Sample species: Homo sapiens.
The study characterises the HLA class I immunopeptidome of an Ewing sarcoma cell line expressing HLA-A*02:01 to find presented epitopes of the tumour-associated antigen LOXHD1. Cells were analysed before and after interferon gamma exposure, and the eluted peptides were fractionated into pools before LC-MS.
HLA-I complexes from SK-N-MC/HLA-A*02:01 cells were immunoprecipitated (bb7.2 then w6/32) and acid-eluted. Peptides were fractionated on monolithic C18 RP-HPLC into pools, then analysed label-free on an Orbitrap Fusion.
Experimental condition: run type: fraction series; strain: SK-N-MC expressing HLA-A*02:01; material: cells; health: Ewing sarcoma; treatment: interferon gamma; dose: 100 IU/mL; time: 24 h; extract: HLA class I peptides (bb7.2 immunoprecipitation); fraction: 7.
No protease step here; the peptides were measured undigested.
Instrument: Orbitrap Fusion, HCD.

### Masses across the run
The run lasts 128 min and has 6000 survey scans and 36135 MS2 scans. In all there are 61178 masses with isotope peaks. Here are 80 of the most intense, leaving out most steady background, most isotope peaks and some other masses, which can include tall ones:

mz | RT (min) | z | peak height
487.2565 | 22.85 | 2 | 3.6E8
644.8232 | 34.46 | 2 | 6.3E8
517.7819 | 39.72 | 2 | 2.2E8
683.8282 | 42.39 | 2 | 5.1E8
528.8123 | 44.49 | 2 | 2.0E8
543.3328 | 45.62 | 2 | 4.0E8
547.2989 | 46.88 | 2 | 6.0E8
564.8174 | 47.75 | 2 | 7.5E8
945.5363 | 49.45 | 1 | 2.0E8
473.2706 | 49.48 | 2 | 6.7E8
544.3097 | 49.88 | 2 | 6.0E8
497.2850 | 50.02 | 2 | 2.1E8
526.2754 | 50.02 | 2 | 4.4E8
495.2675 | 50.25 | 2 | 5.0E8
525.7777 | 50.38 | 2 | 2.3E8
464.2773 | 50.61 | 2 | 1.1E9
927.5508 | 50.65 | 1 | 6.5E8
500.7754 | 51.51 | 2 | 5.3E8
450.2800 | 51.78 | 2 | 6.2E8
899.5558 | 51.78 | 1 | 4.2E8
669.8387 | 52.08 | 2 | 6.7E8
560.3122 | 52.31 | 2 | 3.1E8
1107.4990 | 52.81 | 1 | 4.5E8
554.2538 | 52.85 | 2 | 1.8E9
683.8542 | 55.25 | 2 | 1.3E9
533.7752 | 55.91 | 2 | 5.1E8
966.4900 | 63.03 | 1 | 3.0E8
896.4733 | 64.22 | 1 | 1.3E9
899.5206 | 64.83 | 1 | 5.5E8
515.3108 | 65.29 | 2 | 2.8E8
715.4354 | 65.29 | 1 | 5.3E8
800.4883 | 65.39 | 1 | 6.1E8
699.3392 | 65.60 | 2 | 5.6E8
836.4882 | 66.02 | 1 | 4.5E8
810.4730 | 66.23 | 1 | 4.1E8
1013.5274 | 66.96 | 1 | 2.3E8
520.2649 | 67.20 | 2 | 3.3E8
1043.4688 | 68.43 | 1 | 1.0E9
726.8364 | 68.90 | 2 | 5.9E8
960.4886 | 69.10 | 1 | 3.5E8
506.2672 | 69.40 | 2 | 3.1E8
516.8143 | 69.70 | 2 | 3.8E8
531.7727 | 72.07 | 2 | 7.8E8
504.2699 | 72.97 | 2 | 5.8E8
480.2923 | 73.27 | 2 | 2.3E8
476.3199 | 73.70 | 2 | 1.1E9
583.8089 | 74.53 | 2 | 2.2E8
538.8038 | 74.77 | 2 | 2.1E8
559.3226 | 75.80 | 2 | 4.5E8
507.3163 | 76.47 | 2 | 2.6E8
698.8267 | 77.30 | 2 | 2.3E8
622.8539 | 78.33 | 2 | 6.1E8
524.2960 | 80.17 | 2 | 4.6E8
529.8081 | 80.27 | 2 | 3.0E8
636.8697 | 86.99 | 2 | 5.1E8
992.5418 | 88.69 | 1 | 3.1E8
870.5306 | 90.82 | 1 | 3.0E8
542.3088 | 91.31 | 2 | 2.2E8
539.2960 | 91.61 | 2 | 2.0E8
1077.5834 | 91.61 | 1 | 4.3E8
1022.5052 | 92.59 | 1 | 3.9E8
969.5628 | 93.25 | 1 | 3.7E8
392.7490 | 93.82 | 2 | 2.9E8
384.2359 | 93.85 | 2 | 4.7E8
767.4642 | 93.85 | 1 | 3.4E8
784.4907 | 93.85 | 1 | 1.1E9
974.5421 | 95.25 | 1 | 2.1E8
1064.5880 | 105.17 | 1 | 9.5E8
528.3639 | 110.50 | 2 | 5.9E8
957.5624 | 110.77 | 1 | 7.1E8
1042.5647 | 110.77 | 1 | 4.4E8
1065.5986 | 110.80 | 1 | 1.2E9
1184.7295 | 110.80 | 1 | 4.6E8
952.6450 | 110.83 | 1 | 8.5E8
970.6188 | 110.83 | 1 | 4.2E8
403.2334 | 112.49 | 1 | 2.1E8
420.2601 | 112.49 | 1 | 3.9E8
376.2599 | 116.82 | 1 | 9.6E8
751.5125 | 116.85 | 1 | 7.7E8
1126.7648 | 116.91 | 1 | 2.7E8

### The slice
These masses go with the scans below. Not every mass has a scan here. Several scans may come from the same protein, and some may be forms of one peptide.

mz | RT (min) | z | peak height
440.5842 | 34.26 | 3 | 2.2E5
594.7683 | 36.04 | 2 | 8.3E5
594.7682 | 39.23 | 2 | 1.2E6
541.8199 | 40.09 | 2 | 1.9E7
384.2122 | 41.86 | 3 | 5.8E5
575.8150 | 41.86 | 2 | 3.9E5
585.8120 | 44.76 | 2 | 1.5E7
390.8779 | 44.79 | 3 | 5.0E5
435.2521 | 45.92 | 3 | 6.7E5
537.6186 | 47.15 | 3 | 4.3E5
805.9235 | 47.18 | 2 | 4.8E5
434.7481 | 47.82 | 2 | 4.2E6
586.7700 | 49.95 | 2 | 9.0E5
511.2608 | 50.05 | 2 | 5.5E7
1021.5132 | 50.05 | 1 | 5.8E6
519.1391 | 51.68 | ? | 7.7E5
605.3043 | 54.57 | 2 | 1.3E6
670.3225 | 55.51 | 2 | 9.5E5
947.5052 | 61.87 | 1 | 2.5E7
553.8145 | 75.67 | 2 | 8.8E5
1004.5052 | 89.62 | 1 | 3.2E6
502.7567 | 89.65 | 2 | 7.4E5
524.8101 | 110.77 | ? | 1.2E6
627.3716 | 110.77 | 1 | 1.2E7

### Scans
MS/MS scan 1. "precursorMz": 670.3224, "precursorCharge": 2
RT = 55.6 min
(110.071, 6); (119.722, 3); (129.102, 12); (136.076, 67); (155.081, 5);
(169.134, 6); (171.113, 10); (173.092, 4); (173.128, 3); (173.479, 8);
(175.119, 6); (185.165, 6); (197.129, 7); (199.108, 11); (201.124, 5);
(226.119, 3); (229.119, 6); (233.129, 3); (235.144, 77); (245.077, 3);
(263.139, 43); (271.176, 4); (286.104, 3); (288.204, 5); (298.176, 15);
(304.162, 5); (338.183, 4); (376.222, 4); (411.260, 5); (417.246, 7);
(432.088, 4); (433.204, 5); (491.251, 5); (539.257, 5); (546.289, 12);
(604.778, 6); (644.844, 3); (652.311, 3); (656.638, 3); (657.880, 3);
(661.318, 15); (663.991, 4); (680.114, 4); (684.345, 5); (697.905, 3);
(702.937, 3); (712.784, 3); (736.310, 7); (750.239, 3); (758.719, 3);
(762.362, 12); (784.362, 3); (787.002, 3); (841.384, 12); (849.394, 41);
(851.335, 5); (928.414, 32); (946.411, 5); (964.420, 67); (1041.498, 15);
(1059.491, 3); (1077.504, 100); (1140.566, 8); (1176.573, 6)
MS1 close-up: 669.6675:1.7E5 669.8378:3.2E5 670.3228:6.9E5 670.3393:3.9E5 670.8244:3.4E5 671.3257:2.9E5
Top hit: YVIDSTDEERL
Estimated confidence: confident, 99%
Protein: ADP-ribosylation factor-related protein 1 (ARFRP1, Q13795)
Peak labels: 1077.504 is y9 | 235.144 is a2 | 964.420 is y8 | 136.076 is immonium Y | 263.139 is b2 | 849.394 is y7 | 661.318 is y5 | 762.362 is y6 | 546.289 is y4 | 417.246 is y3 | 1176.573 is y10 | 229.119 is int(ID) | 604.778 is b10++ | 201.124 is int(ID-CO) | 288.204 is y2 | 539.257 is y9++ | 491.251 is b4 | 946.411 is y8-H2O | 376.222 is b3 | 271.176 is y2-NH3 | 1059.491 is y9-H2O | 245.077 is int(DE)

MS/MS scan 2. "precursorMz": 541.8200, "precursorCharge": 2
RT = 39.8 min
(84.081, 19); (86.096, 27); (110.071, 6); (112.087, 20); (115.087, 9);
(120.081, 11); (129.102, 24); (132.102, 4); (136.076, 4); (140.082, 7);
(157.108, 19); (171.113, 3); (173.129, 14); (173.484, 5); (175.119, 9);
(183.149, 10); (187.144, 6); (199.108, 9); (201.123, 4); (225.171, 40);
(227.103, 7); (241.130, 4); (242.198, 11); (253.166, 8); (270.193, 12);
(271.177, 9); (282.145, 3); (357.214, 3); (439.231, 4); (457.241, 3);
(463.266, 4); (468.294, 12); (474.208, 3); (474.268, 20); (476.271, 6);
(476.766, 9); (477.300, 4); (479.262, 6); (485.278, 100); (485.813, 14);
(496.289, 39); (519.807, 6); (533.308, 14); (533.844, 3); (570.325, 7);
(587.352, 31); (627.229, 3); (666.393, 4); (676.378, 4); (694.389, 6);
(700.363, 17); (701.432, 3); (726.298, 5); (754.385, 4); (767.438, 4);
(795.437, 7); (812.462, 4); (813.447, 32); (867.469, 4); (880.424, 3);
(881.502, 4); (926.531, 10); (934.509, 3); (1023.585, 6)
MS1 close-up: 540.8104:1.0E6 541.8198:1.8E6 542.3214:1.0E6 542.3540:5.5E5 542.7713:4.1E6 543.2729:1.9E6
Top hit: RLPEPTTRL
Estimated confidence: confident, 99%
Protein: Ribosome biogenesis regulatory protein homolog (RRS1, Q15050)
Peak labels: 496.289 is b4 | 813.447 is y7 | 587.352 is y5 | 86.096 is immonium L/I | 112.087 is immonium R-NH3 | 533.308 is parent-NH3++ | 468.294 is a4 | 270.193 is b2 | 242.198 is a2 | 926.531 is y8 | 271.177 is y2-NH3 | 253.166 is b2-NH3 | 570.325 is y5-NH3 | 795.437 is b7 | 479.262 is b4-NH3 | 694.389 is b6 | 476.271 is b8++ | 676.378 is b6-H2O | 132.102 is y1 | 666.393 is a6 | 767.438 is a7 | 934.509 is b8-NH3

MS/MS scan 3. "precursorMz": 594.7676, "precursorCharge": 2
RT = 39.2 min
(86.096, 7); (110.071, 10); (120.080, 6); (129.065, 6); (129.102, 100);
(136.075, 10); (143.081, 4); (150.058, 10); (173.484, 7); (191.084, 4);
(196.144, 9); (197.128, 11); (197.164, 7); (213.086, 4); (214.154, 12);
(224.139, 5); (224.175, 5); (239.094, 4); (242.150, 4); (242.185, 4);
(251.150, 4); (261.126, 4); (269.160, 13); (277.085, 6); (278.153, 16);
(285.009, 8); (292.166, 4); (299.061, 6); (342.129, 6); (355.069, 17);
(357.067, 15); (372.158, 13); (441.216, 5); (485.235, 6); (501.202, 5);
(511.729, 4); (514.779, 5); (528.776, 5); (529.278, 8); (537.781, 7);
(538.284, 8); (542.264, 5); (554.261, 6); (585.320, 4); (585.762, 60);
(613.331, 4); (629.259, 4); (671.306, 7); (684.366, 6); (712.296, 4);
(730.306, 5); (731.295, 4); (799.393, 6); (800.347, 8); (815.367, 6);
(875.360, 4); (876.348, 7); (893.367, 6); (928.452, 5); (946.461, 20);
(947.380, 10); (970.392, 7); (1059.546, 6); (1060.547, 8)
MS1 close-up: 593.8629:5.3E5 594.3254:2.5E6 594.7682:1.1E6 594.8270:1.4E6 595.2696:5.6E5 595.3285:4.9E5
Top hit: QIM(ox)EETYKM
Estimated confidence: confident, 99%
Protein: Integrator complex subunit 4 (INTS4, Q96HW7)
Peak labels: 585.762 is parent-H2O++ | 278.153 is y2 | 372.158 is b3-NH3 | 214.154 is a2 | 947.380 is y7 | 150.058 is y1 | 136.075 is immonium Y | 800.347 is y6 | 671.306 is y5 | 86.096 is immonium L/I | 893.367 is b7-H2O | 501.202 is b4-NH3 | 542.264 is y4 | 730.306 is b6-H2O | 441.216 is y3 | 224.139 is b2-H2O | 731.295 is b6-NH3 | 242.150 is b2 | 261.126 is y2-NH3 | 511.729 is b8-NH3++ | 629.259 is b5-H2O
Probable second peptide in the scan: KLFDAKSEHL, 2+, precursor 594.32. Ions: 242.185 is b2 | 269.160 is y2 | 485.235 is y4 | 613.331 is y5 | 684.366 is y6 | 799.393 is y7 | 946.461 is y8 | 1059.546 is y9

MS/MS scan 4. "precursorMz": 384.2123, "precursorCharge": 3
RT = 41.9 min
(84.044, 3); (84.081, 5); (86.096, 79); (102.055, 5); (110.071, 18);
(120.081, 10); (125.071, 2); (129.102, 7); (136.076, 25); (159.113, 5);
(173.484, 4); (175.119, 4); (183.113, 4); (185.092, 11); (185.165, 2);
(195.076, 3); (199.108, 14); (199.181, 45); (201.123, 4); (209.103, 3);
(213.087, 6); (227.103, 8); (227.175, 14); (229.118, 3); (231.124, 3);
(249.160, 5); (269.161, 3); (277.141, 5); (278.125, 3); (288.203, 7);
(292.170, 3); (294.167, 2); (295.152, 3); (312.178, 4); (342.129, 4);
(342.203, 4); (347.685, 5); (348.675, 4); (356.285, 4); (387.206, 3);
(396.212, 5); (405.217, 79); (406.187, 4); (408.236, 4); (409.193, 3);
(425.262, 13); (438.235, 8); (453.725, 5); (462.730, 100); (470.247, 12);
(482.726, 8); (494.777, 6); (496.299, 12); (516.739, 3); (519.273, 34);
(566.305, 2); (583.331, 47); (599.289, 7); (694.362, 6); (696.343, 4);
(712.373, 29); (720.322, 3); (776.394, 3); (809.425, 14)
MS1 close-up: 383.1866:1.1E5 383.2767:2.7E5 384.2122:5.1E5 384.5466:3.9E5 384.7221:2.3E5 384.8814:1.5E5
Top hit: LLDPESAHRL
Estimated confidence: confident, 99%
Protein: Dihydroorotate dehydrogenase (quinone), mitochondrial (DHODH, Q02127)
Peak labels: 462.730 is y8++ | 405.217 is y7++ | 86.096 is immonium L/I | 583.331 is y5 | 199.181 is a2 | 519.273 is y9++ | 712.373 is y6 | 110.071 is immonium H | 227.175 is b2 | 199.108 is int(PE-CO) | 809.425 is y7 | 425.262 is y3 | 496.299 is y4 | 185.092 is int(DP-CO) | 227.103 is int(PE) | 288.203 is y2 | 694.362 is y6-H2O | 213.087 is int(DP) | 102.055 is immonium E | 347.685 is y6-H2O++ | 396.212 is y7-H2O++ | 453.725 is y8-H2O++ | 342.203 is b3 | 408.236 is y3-NH3 | 201.123 is int(LD-CO) | 342.129 is int(DPE) | 229.118 is int(LD) | 84.044 is immonium E-H2O | 209.103 is int(AH) | 292.170 is y5++ | 294.167 is int(HR) | 566.305 is y5-NH3

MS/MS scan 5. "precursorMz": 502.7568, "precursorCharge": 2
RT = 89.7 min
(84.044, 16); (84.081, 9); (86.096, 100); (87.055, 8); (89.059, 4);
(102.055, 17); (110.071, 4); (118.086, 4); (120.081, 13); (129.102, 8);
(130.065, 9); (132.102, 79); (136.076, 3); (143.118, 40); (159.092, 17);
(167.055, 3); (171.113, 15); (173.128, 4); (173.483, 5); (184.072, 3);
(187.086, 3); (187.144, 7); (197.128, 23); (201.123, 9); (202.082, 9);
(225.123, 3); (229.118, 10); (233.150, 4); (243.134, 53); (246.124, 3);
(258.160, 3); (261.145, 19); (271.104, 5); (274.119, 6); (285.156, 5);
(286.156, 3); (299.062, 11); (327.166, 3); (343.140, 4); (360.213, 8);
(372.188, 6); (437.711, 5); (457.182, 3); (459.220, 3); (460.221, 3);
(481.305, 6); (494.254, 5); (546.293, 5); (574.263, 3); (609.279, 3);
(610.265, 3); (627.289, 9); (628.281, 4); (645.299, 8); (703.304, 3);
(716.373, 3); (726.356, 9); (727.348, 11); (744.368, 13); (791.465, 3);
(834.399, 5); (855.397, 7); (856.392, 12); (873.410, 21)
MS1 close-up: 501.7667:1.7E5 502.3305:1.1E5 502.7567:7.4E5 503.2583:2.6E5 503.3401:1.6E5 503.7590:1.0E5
Top hit: GLNSSWVEL
Estimated confidence: confident, 99%
Protein: BCL2/adenovirus E1B 19 kDa protein-interacting protein 3-like (BNIP3L, O60238)
Peak labels: 86.096 is immonium L/I | 132.102 is y1 | 243.134 is y2-H2O | 143.118 is a2 | 873.410 is b8 | 261.145 is y2 | 102.055 is immonium E | 159.092 is immonium W | 84.044 is immonium E-H2O | 171.113 is b2 | 744.368 is b7 | 229.118 is int(VE) | 202.082 is int(NS) | 726.356 is b7-H2O | 627.289 is b6-H2O | 201.123 is int(VE-CO) | 87.055 is immonium N | 360.213 is y3 | 645.299 is b6 | 855.397 is b8-H2O | 274.119 is int(SW) | 372.188 is b4 | 285.156 is b3 | 834.399 is y7 | 546.293 is y4 | 258.160 is int(WV-CO) | 246.124 is int(SW-CO) | 460.221 is int(SSWV) | 286.156 is int(WV) | 459.220 is b5 | 184.072 is int(NS-H2O) | 716.373 is a7

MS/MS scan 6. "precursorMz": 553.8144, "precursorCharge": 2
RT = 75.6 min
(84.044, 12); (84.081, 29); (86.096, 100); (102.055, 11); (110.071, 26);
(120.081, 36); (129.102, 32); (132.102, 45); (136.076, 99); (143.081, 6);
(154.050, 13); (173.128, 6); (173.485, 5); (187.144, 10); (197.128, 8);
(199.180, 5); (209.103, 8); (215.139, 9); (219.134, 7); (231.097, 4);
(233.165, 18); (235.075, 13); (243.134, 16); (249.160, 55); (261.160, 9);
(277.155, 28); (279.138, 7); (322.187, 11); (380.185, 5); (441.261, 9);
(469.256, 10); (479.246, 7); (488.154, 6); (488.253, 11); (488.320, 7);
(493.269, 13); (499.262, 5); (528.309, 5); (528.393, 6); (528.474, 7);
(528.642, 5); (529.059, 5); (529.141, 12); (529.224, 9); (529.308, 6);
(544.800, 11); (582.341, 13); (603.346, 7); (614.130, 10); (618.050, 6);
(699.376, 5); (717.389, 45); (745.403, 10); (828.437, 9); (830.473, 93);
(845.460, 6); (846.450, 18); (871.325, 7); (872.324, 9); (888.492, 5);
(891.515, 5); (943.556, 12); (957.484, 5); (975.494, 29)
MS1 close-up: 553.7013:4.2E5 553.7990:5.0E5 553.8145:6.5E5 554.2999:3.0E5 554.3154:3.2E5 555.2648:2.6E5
Top hit: YLLNDRLSL
Estimated confidence: confident, 99%
Protein: Rotatin (RTTN, Q86VV8)
Peak labels: 86.096 is immonium L/I | 136.076 is immonium Y | 830.473 is y7 | 249.160 is a2 | 132.102 is y1 | 717.389 is y6 | 277.155 is b2 | 943.556 is y8 | 603.346 is y5 | 219.134 is y2 | 488.320 is y4 | 888.492 is b7 | 499.262 is int(LNDR) | 699.376 is y6-H2O

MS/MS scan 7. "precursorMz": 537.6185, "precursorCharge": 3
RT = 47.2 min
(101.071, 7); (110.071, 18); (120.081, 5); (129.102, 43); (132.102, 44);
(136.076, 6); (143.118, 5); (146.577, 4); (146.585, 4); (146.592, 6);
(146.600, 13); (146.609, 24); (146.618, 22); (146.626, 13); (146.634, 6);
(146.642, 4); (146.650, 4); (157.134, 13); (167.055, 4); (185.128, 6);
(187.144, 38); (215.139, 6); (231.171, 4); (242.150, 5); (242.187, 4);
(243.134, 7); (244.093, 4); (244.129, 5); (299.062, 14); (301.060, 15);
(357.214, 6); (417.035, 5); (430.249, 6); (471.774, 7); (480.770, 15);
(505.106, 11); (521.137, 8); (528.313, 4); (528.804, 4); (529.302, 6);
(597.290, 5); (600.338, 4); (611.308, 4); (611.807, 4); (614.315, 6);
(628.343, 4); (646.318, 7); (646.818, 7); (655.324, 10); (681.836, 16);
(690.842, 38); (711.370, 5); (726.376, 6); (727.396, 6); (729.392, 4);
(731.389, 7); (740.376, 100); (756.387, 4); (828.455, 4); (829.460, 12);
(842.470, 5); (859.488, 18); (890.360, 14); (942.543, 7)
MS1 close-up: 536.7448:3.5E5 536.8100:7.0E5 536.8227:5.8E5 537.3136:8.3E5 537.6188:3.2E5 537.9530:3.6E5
Top hit: KLEENLQETHSAVL
Estimated confidence: confident, 99%
Protein: Solute carrier family 35 member F2 (SLC35F2, Q8IXU6)
Peak labels: 740.376 is b13++ | 132.102 is y1 | 690.842 is b12++ | 110.071 is immonium H | 681.836 is b12-H2O++ | 655.324 is b11++ | 101.071 is immonium Q | 646.818 is b11-H2O++ 13C | 646.318 is b11-H2O++ | 614.315 is b5 | 727.396 is b6 | 597.290 is b5-NH3 | 756.387 is y7 | 611.807 is b10++ | 242.187 is b2 | 231.171 is y2

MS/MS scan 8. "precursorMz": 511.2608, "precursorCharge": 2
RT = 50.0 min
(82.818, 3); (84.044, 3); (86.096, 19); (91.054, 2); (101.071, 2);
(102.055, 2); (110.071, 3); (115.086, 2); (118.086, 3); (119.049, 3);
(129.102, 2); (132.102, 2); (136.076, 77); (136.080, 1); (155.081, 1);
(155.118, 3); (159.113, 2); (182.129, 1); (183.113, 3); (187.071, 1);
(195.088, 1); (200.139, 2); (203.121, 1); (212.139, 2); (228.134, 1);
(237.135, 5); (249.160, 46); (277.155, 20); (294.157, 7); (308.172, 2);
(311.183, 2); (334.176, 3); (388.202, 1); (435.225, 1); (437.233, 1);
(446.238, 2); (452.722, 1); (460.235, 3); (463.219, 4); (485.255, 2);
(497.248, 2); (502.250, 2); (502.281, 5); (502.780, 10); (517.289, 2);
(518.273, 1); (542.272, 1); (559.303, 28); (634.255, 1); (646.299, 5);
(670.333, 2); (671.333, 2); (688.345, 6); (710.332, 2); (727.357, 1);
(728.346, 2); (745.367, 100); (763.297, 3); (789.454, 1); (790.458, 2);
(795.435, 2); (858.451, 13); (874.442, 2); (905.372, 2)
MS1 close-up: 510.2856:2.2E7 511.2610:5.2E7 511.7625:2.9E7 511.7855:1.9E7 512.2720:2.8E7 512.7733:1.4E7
Top hit: YLGEGPRMV
Estimated confidence: confident, 99%
Protein: 26S proteasome regulatory subunit 6B (PSMC4, P43686)
Peak labels: 745.367 is y7 | 136.076 is immonium Y | 249.160 is a2 | 559.303 is y5 | 277.155 is b2 | 86.096 is immonium L/I | 858.451 is y8 | 688.345 is y6 | 502.281 is y4 | 463.219 is b4 | 118.086 is y1 | 84.044 is immonium E-H2O | 334.176 is b3 | 102.055 is immonium E | 311.183 is int(GPR) | 728.346 is y7-NH3 | 670.333 is y6-H2O | 485.255 is y4-NH3 | 502.250 is parent-H2O++ | 155.081 is int(GP) | 388.202 is y3-NH3 | 435.225 is a4 | 187.071 is int(GE) | 452.722 is b8++ | 542.272 is y5-NH3 | 727.357 is y7-H2O

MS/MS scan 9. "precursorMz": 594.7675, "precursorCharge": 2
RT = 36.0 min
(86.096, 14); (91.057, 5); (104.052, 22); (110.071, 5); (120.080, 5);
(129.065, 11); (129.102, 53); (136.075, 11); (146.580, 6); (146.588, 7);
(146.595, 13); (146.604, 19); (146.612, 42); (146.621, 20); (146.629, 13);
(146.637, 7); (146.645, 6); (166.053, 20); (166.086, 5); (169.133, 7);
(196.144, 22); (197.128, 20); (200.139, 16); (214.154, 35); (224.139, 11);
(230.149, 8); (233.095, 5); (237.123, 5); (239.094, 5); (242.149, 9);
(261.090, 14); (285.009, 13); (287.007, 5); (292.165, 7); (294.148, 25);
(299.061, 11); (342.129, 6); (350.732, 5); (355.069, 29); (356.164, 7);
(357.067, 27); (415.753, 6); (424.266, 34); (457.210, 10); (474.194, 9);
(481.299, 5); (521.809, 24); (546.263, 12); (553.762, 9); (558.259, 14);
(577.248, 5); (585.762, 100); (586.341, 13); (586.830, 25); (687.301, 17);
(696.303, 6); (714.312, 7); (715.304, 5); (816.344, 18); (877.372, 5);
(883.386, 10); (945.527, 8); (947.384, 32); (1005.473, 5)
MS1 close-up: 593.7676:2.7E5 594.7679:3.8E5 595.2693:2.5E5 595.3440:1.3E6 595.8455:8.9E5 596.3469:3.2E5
Top hit: QIMEETYKM(ox)
Estimated confidence: confident, 99%
Protein: Integrator complex subunit 4 (INTS4, Q96HW7)
Peak labels: 585.762 is parent-H2O++ | 214.154 is a2 | 947.384 is y7 | 294.148 is y2 | 104.052 is immonium M | 166.053 is y1 | 816.344 is y6 | 687.301 is y5 | 86.096 is immonium L/I | 558.259 is y4 | 224.139 is b2-H2O | 136.075 is immonium Y | 457.210 is y3 | 883.386 is y7-CH4SO | 474.194 is y7++ | 242.149 is b2 | 230.149 is y2-CH4SO | 714.312 is b6-H2O | 356.164 is b3-NH3 | 1005.473 is b8-H2O | 877.372 is b7-H2O

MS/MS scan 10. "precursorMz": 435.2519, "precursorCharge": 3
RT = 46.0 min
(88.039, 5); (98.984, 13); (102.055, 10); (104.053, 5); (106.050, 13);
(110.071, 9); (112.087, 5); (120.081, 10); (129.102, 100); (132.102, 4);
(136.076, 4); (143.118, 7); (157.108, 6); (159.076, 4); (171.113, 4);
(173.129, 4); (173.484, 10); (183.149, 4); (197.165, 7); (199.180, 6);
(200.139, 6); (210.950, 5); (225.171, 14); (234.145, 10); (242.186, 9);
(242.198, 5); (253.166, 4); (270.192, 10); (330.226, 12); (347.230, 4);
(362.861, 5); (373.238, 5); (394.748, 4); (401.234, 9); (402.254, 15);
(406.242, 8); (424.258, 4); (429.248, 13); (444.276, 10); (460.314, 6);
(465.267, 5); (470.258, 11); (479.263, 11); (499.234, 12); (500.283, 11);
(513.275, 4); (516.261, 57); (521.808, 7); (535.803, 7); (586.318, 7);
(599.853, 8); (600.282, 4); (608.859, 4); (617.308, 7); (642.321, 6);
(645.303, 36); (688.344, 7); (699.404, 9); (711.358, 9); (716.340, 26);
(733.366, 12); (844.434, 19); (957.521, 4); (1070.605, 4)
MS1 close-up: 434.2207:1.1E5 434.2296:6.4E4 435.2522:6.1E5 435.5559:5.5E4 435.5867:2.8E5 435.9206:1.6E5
Top hit: RLMDEAKILKS
Estimated confidence: confident, 99%
Protein: Lymphokine-activated killer T-cell-originated protein kinase (PBK, Q96KB5)
Peak labels: 516.261 is b4 | 645.303 is b5 | 716.340 is b6 | 844.434 is b7 | 106.050 is y1 | 429.248 is parent-H2O+++ | 499.234 is b4-NH3 | 330.226 is y6++ | 479.263 is b8++ | 470.258 is b8-H2O++ | 234.145 is y2 | 270.192 is b2 | 102.055 is immonium E | 401.234 is b3 | 242.186 is int(KI) | 599.853 is b10++ | 688.344 is a6 | 617.308 is a5 | 535.803 is b9++ | 200.139 is int(AK) | 460.314 is y4 | 373.238 is a3 | 242.198 is a2 | 112.087 is immonium R-NH3 | 88.039 is y1-H2O | 104.053 is immonium M | 957.521 is b8 | 394.748 is y7++ | 253.166 is b2-NH3 | 347.230 is y3 | 1070.605 is b9

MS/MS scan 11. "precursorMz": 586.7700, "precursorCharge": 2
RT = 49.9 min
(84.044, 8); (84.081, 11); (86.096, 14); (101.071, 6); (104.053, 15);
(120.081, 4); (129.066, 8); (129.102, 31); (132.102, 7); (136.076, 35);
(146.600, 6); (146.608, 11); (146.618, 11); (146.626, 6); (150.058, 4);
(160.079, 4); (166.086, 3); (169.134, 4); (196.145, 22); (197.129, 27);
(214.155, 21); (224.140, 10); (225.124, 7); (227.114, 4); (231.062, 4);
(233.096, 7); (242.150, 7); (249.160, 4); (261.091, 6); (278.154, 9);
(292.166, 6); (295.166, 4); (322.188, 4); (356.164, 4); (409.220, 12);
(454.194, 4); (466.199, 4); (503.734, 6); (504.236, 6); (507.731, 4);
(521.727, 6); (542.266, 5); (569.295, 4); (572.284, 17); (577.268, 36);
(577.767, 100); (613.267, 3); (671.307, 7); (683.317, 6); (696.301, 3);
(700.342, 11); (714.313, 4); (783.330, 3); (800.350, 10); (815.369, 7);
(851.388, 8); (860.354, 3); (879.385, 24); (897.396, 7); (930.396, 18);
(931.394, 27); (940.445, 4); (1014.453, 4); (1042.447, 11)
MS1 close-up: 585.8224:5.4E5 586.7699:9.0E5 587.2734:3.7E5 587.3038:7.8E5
Compared with scan 9, the neutral mass is about 16.00 Da lighter. Shared peaks include that scan's b2. Shifted by that mass: scan 9's y1 to 150.058, y2 to 278.154, y4 to 542.266, y5 to 671.307, y6 to 800.350.
Top hit: QIMEETYKM
Estimated confidence: confident, 99%
Protein: Integrator complex subunit 4 (INTS4, Q96HW7)
Peak labels: 577.767 is parent-H2O++ | 136.076 is immonium Y | 931.394 is y7 | 214.155 is a2 | 104.053 is immonium M | 86.096 is immonium L/I | 84.081 is immonium K-NH3 | 224.140 is b2-H2O | 800.350 is y6 | 278.154 is y2 | 84.044 is immonium E-H2O | 671.307 is y5 | 233.096 is int(ME-CO) | 225.124 is b2-NH3 | 242.150 is b2 | 504.236 is b8-NH3++ 13C | 261.091 is int(ME) | 292.166 is int(YK) | 101.071 is a1 | 503.734 is b8-NH3++ | 542.266 is y4 | 356.164 is b3-NH3 | 714.313 is b6-H2O | 466.199 is y7++ | 150.058 is y1 | 613.267 is b5-H2O | 783.330 is y6-NH3
Probable second peptide in the scan: QLDDQYSRF, 2+, precursor 586.27. Ions: 166.086 is y1 | 322.188 is y2 | 409.220 is y3 | 572.284 is y4 | 700.342 is y5 | 815.369 is y6 | 930.396 is y7

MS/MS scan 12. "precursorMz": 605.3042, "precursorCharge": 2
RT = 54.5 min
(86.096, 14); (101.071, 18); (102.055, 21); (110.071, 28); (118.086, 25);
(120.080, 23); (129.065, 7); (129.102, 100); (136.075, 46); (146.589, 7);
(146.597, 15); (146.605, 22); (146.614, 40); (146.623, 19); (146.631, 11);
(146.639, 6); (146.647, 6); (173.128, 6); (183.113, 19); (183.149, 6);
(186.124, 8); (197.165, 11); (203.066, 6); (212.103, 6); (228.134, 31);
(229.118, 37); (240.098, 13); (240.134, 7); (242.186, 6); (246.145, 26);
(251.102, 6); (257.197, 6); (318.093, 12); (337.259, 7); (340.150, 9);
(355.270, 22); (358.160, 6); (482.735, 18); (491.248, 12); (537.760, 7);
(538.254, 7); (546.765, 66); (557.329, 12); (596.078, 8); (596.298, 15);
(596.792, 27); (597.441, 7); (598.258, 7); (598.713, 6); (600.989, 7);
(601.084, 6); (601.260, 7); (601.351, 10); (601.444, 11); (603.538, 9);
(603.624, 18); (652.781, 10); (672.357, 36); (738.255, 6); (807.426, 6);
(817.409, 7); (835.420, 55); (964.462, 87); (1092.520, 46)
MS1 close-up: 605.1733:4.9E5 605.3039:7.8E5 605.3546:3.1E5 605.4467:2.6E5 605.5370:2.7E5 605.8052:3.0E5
Top hit: KLLSDDYEQV
Estimated confidence: confident, 99%
Protein: Integrator complex subunit 4 (INTS4, Q96HW7)
Peak labels: 964.462 is b8 | 546.765 is b9++ | 835.420 is b7 | 136.075 is immonium Y | 1092.520 is b9 | 229.118 is y2-NH3 | 672.357 is b6 | 228.134 is y2-H2O | 596.792 is parent-NH3++ | 246.145 is y2 | 118.086 is y1 | 355.270 is b3 | 102.055 is immonium E | 101.071 is immonium Q | 482.735 is b8++ | 596.298 is parent-H2O++ | 86.096 is immonium L/I | 318.093 is int(SDD) | 557.329 is b5 | 337.259 is b3-H2O | 537.760 is b9-H2O++ | 538.254 is y4 | 817.409 is b7-H2O | 242.186 is b2 | 358.160 is y3-NH3 | 807.426 is a7 | 203.066 is int(SD)

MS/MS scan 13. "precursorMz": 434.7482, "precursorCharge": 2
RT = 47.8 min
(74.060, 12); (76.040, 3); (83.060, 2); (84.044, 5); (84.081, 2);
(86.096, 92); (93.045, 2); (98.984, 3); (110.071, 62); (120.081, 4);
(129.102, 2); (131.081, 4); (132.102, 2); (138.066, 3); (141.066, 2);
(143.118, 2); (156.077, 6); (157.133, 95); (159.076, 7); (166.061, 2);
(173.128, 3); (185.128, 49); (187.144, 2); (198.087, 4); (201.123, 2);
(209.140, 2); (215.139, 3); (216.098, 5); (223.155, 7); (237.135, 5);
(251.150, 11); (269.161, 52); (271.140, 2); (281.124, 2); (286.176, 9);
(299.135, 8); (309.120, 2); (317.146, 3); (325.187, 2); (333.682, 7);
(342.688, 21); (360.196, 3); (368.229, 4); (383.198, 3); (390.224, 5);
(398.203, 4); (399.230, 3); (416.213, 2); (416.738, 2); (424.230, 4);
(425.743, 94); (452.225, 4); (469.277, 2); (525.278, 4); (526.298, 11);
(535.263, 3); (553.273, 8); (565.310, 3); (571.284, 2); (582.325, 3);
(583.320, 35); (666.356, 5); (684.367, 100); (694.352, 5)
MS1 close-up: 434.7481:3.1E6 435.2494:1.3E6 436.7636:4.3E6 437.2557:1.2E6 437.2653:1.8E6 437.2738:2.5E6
Top hit: ALTGGTVHL
Estimated confidence: confident, 99%
Protein: Neuroguidin (NGDN, Q8NEJ9)
Peak labels: 684.367 is y7 | 157.133 is a2 | 425.743 is parent-H2O++ | 86.096 is immonium L/I | 110.071 is immonium H | 269.161 is y2 | 185.128 is b2 | 583.320 is y6 | 342.688 is y7++ | 74.060 is immonium T | 526.298 is y5 | 251.150 is y2-H2O | 286.176 is b3 | 159.076 is int(TG) | 333.682 is y7-H2O++ | 237.135 is int(VH) | 390.224 is y8-H2O++ | 666.356 is y7-H2O | 216.098 is int(TGG) | 368.229 is y3 | 131.081 is int(TG-CO) | 198.087 is int(TGG-H2O) | 317.146 is int(TGGT) | 360.196 is b8-H2O++ | 173.128 is int(TV-CO) | 582.325 is b7-H2O | 399.230 is y8++ | 215.139 is int(LT) | 565.310 is y6-H2O | 141.066 is int(TG-H2O) | 469.277 is y4 | 187.144 is int(LT-CO) | 325.187 is b4-H2O | 209.140 is int(VH-CO) | 201.123 is int(TV) | 132.102 is y1

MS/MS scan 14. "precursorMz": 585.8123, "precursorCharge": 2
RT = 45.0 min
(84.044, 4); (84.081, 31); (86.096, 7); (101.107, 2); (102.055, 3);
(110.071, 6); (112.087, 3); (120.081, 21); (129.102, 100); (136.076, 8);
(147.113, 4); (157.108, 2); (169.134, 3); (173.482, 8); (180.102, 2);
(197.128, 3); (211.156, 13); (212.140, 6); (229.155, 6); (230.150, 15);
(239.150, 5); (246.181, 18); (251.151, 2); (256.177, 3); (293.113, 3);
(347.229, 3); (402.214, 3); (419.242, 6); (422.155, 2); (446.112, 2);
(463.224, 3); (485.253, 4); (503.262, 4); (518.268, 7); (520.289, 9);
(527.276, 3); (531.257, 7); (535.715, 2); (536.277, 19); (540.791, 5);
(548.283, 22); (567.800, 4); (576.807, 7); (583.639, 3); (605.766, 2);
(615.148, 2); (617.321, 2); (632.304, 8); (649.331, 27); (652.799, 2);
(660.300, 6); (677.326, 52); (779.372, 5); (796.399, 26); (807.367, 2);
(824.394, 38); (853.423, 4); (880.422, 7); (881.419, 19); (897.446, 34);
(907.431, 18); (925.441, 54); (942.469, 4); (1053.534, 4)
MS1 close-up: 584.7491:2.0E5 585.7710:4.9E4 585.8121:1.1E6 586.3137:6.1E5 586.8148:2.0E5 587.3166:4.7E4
Top hit: RVYEEFTKV
Estimated confidence: confident, 99%
Protein: Integrator complex subunit 4 (INTS4, Q96HW7)
Peak labels: 925.441 is b7 | 677.326 is b5 | 824.394 is b6 | 897.446 is a7 | 84.081 is immonium K-NH3 | 649.331 is a5 | 796.399 is a6 | 548.283 is b4 | 120.081 is immonium F | 246.181 is y2 | 907.431 is b7-H2O | 230.150 is int(TK) | 520.289 is a4 | 136.076 is immonium Y | 576.807 is parent-H2O++ | 531.257 is b4-NH3 | 518.268 is b8-H2O++ | 229.155 is y2-NH3 | 419.242 is b3 | 212.140 is int(TK-H2O) | 660.300 is b5-NH3 | 239.150 is b2-NH3 | 1053.534 is b8 | 84.044 is immonium E-H2O | 112.087 is immonium R-NH3 | 256.177 is b2 | 347.229 is y3 | 293.113 is int(YE) | 463.224 is b7++ | 102.055 is immonium E | 402.214 is b3-NH3 | 527.276 is b8++ | 422.155 is int(YEE) | 807.367 is b6-NH3 | 101.107 is immonium K

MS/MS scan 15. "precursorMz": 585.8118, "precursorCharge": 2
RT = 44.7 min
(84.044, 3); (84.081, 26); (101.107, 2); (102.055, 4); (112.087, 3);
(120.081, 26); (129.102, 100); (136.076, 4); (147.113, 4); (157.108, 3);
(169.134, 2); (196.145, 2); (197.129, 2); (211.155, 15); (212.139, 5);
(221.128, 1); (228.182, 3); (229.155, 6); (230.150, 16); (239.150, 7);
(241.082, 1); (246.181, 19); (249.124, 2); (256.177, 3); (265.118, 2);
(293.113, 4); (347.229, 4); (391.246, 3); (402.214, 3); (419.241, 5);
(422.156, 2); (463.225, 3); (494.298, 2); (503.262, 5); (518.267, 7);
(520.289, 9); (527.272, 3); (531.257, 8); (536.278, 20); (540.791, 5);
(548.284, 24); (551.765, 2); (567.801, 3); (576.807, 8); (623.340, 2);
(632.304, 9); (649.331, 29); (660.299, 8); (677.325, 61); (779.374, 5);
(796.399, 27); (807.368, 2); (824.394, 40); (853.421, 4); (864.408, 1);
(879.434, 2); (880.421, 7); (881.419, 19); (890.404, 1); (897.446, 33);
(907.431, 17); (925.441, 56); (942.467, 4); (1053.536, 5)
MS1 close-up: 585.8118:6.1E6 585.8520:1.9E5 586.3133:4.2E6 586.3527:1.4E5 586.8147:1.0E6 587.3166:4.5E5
Same precursor as scan 14 and at about the same time. The peaks in common include scan 14's b5, b6, b7, b7++, b8, b8++, y2 and y3.
Top hit: RVYEEFTKV
Estimated confidence: confident, 99%
Protein: Integrator complex subunit 4 (INTS4, Q96HW7)
Peak labels: 677.325 is b5 | 925.441 is b7 | 824.394 is b6 | 897.446 is a7 | 649.331 is a5 | 796.399 is a6 | 84.081 is immonium K-NH3 | 120.081 is immonium F | 548.284 is b4 | 246.181 is y2 | 907.431 is b7-H2O | 230.150 is int(TK) | 520.289 is a4 | 660.299 is b5-NH3 | 576.807 is parent-H2O++ | 531.257 is b4-NH3 | 518.267 is b8-H2O++ | 239.150 is b2-NH3 | 229.155 is y2-NH3 | 419.241 is b3 | 1053.536 is b8 | 212.139 is int(TK-H2O) | 347.229 is y3 | 136.076 is immonium Y | 102.055 is immonium E | 293.113 is int(YE) | 463.225 is b7++ | 527.272 is b8++ | 112.087 is immonium R-NH3 | 228.182 is a2 | 84.044 is immonium E-H2O | 391.246 is a3 | 256.177 is b2 | 402.214 is b3-NH3 | 807.368 is b6-NH3 | 494.298 is y4 | 422.156 is int(YEE) | 249.124 is int(FT) | 265.118 is int(YE-CO) | 101.107 is immonium K | 623.340 is y5 | 221.128 is int(FT-CO)

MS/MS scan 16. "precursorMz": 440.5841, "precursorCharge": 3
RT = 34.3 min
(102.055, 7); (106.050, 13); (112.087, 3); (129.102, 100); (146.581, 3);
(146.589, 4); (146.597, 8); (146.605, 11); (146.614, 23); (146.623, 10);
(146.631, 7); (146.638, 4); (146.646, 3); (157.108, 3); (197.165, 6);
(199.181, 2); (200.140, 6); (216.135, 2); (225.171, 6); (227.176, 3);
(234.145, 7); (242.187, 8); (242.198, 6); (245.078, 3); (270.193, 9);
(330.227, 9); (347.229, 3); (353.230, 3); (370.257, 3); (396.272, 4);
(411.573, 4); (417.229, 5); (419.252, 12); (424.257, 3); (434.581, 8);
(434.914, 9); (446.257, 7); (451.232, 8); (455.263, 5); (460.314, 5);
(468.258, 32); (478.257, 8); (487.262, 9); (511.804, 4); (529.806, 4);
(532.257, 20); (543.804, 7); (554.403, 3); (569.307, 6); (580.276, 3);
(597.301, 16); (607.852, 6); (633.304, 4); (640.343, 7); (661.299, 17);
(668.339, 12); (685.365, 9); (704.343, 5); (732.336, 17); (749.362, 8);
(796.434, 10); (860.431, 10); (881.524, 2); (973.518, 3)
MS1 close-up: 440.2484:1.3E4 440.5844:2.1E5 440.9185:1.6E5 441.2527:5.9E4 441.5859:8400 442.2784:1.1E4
Compared with scan 10, this peptide measures about 16.00 Da heavier. Shared peaks include that scan's b2, y1, y2, y3, y4 and y6++. Shifted by that mass: that scan's b3 to 417.229, b4 to 532.257, b5 to 661.299, b6 to 732.336, b7 to 860.431.
Top hit: RLM(ox)DEAKILKS
Estimated confidence: confident, 99%
Protein: Lymphokine-activated killer T-cell-originated protein kinase (PBK, Q96KB5)
Peak labels: 468.258 is b4-CH4SO | 532.257 is b4 | 661.299 is b5 | 732.336 is b6 | 597.301 is b5-CH4SO | 106.050 is y1 | 419.252 is parent-CH4SO+++ | 668.339 is b6-CH4SO | 796.434 is b7-CH4SO | 860.431 is b7 | 434.914 is parent-NH3+++ | 270.193 is b2 | 330.227 is y6++ | 487.262 is b8++ | 434.581 is parent-H2O+++ | 478.257 is b8-H2O++ | 102.055 is immonium E | 543.804 is b9++ | 234.145 is y2 | 607.852 is b10++ | 242.198 is a2 | 417.229 is b3 | 704.343 is a6 | 460.314 is y4 | 633.304 is a5 | 353.230 is b3-CH4SO | 973.518 is b8 | 347.229 is y3 | 112.087 is immonium R-NH3 | 216.135 is y2-H2O

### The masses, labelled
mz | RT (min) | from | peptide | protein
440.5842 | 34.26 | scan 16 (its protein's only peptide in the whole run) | RLM(ox)DEAKILKS | PBK (rests on one peptide)
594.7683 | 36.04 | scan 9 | QIMEETYKM(ox) | INTS4
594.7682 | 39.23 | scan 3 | QIM(ox)EETYKM | INTS4
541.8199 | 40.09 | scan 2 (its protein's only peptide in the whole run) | RLPEPTTRL | RRS1 (rests on one peptide)
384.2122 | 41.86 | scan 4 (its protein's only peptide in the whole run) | LLDPESAHRL | DHODH (rests on one peptide)
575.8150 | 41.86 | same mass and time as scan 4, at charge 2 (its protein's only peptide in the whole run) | LLDPESAHRL | DHODH (rests on one peptide)
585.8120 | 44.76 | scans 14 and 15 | RVYEEFTKV | INTS4
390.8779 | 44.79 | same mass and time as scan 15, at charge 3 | RVYEEFTKV | INTS4
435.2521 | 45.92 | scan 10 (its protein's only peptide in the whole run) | RLMDEAKILKS | PBK (rests on one peptide)
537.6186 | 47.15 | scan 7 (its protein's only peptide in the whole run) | KLEENLQETHSAVL | SLC35F2 (rests on one peptide)
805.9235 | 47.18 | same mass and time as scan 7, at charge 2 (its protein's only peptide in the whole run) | KLEENLQETHSAVL | SLC35F2 (rests on one peptide)
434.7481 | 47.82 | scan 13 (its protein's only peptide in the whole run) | ALTGGTVHL | NGDN (rests on one peptide)
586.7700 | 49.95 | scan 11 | QIMEETYKM | INTS4
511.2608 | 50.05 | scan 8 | YLGEGPRMV | PSMC4
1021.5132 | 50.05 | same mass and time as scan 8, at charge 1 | YLGEGPRMV | PSMC4
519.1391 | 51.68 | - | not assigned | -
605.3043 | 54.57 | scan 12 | KLLSDDYEQV | INTS4
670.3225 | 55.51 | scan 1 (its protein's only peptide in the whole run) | YVIDSTDEERL | ARFRP1 (rests on one peptide)
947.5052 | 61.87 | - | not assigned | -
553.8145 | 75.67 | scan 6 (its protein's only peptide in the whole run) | YLLNDRLSL | RTTN (rests on one peptide)
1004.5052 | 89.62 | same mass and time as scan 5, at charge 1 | GLNSSWVEL | BNIP3L
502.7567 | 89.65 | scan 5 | GLNSSWVEL | BNIP3L
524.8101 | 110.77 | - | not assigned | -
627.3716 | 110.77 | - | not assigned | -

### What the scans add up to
- Scans 3, 9, 11, 12, 14 and 15: 3 peptides of Integrator complex subunit 4 (INTS4, Q96HW7). These scans cover residues 8-16, 239-248 and 699-707 of its 963 residues.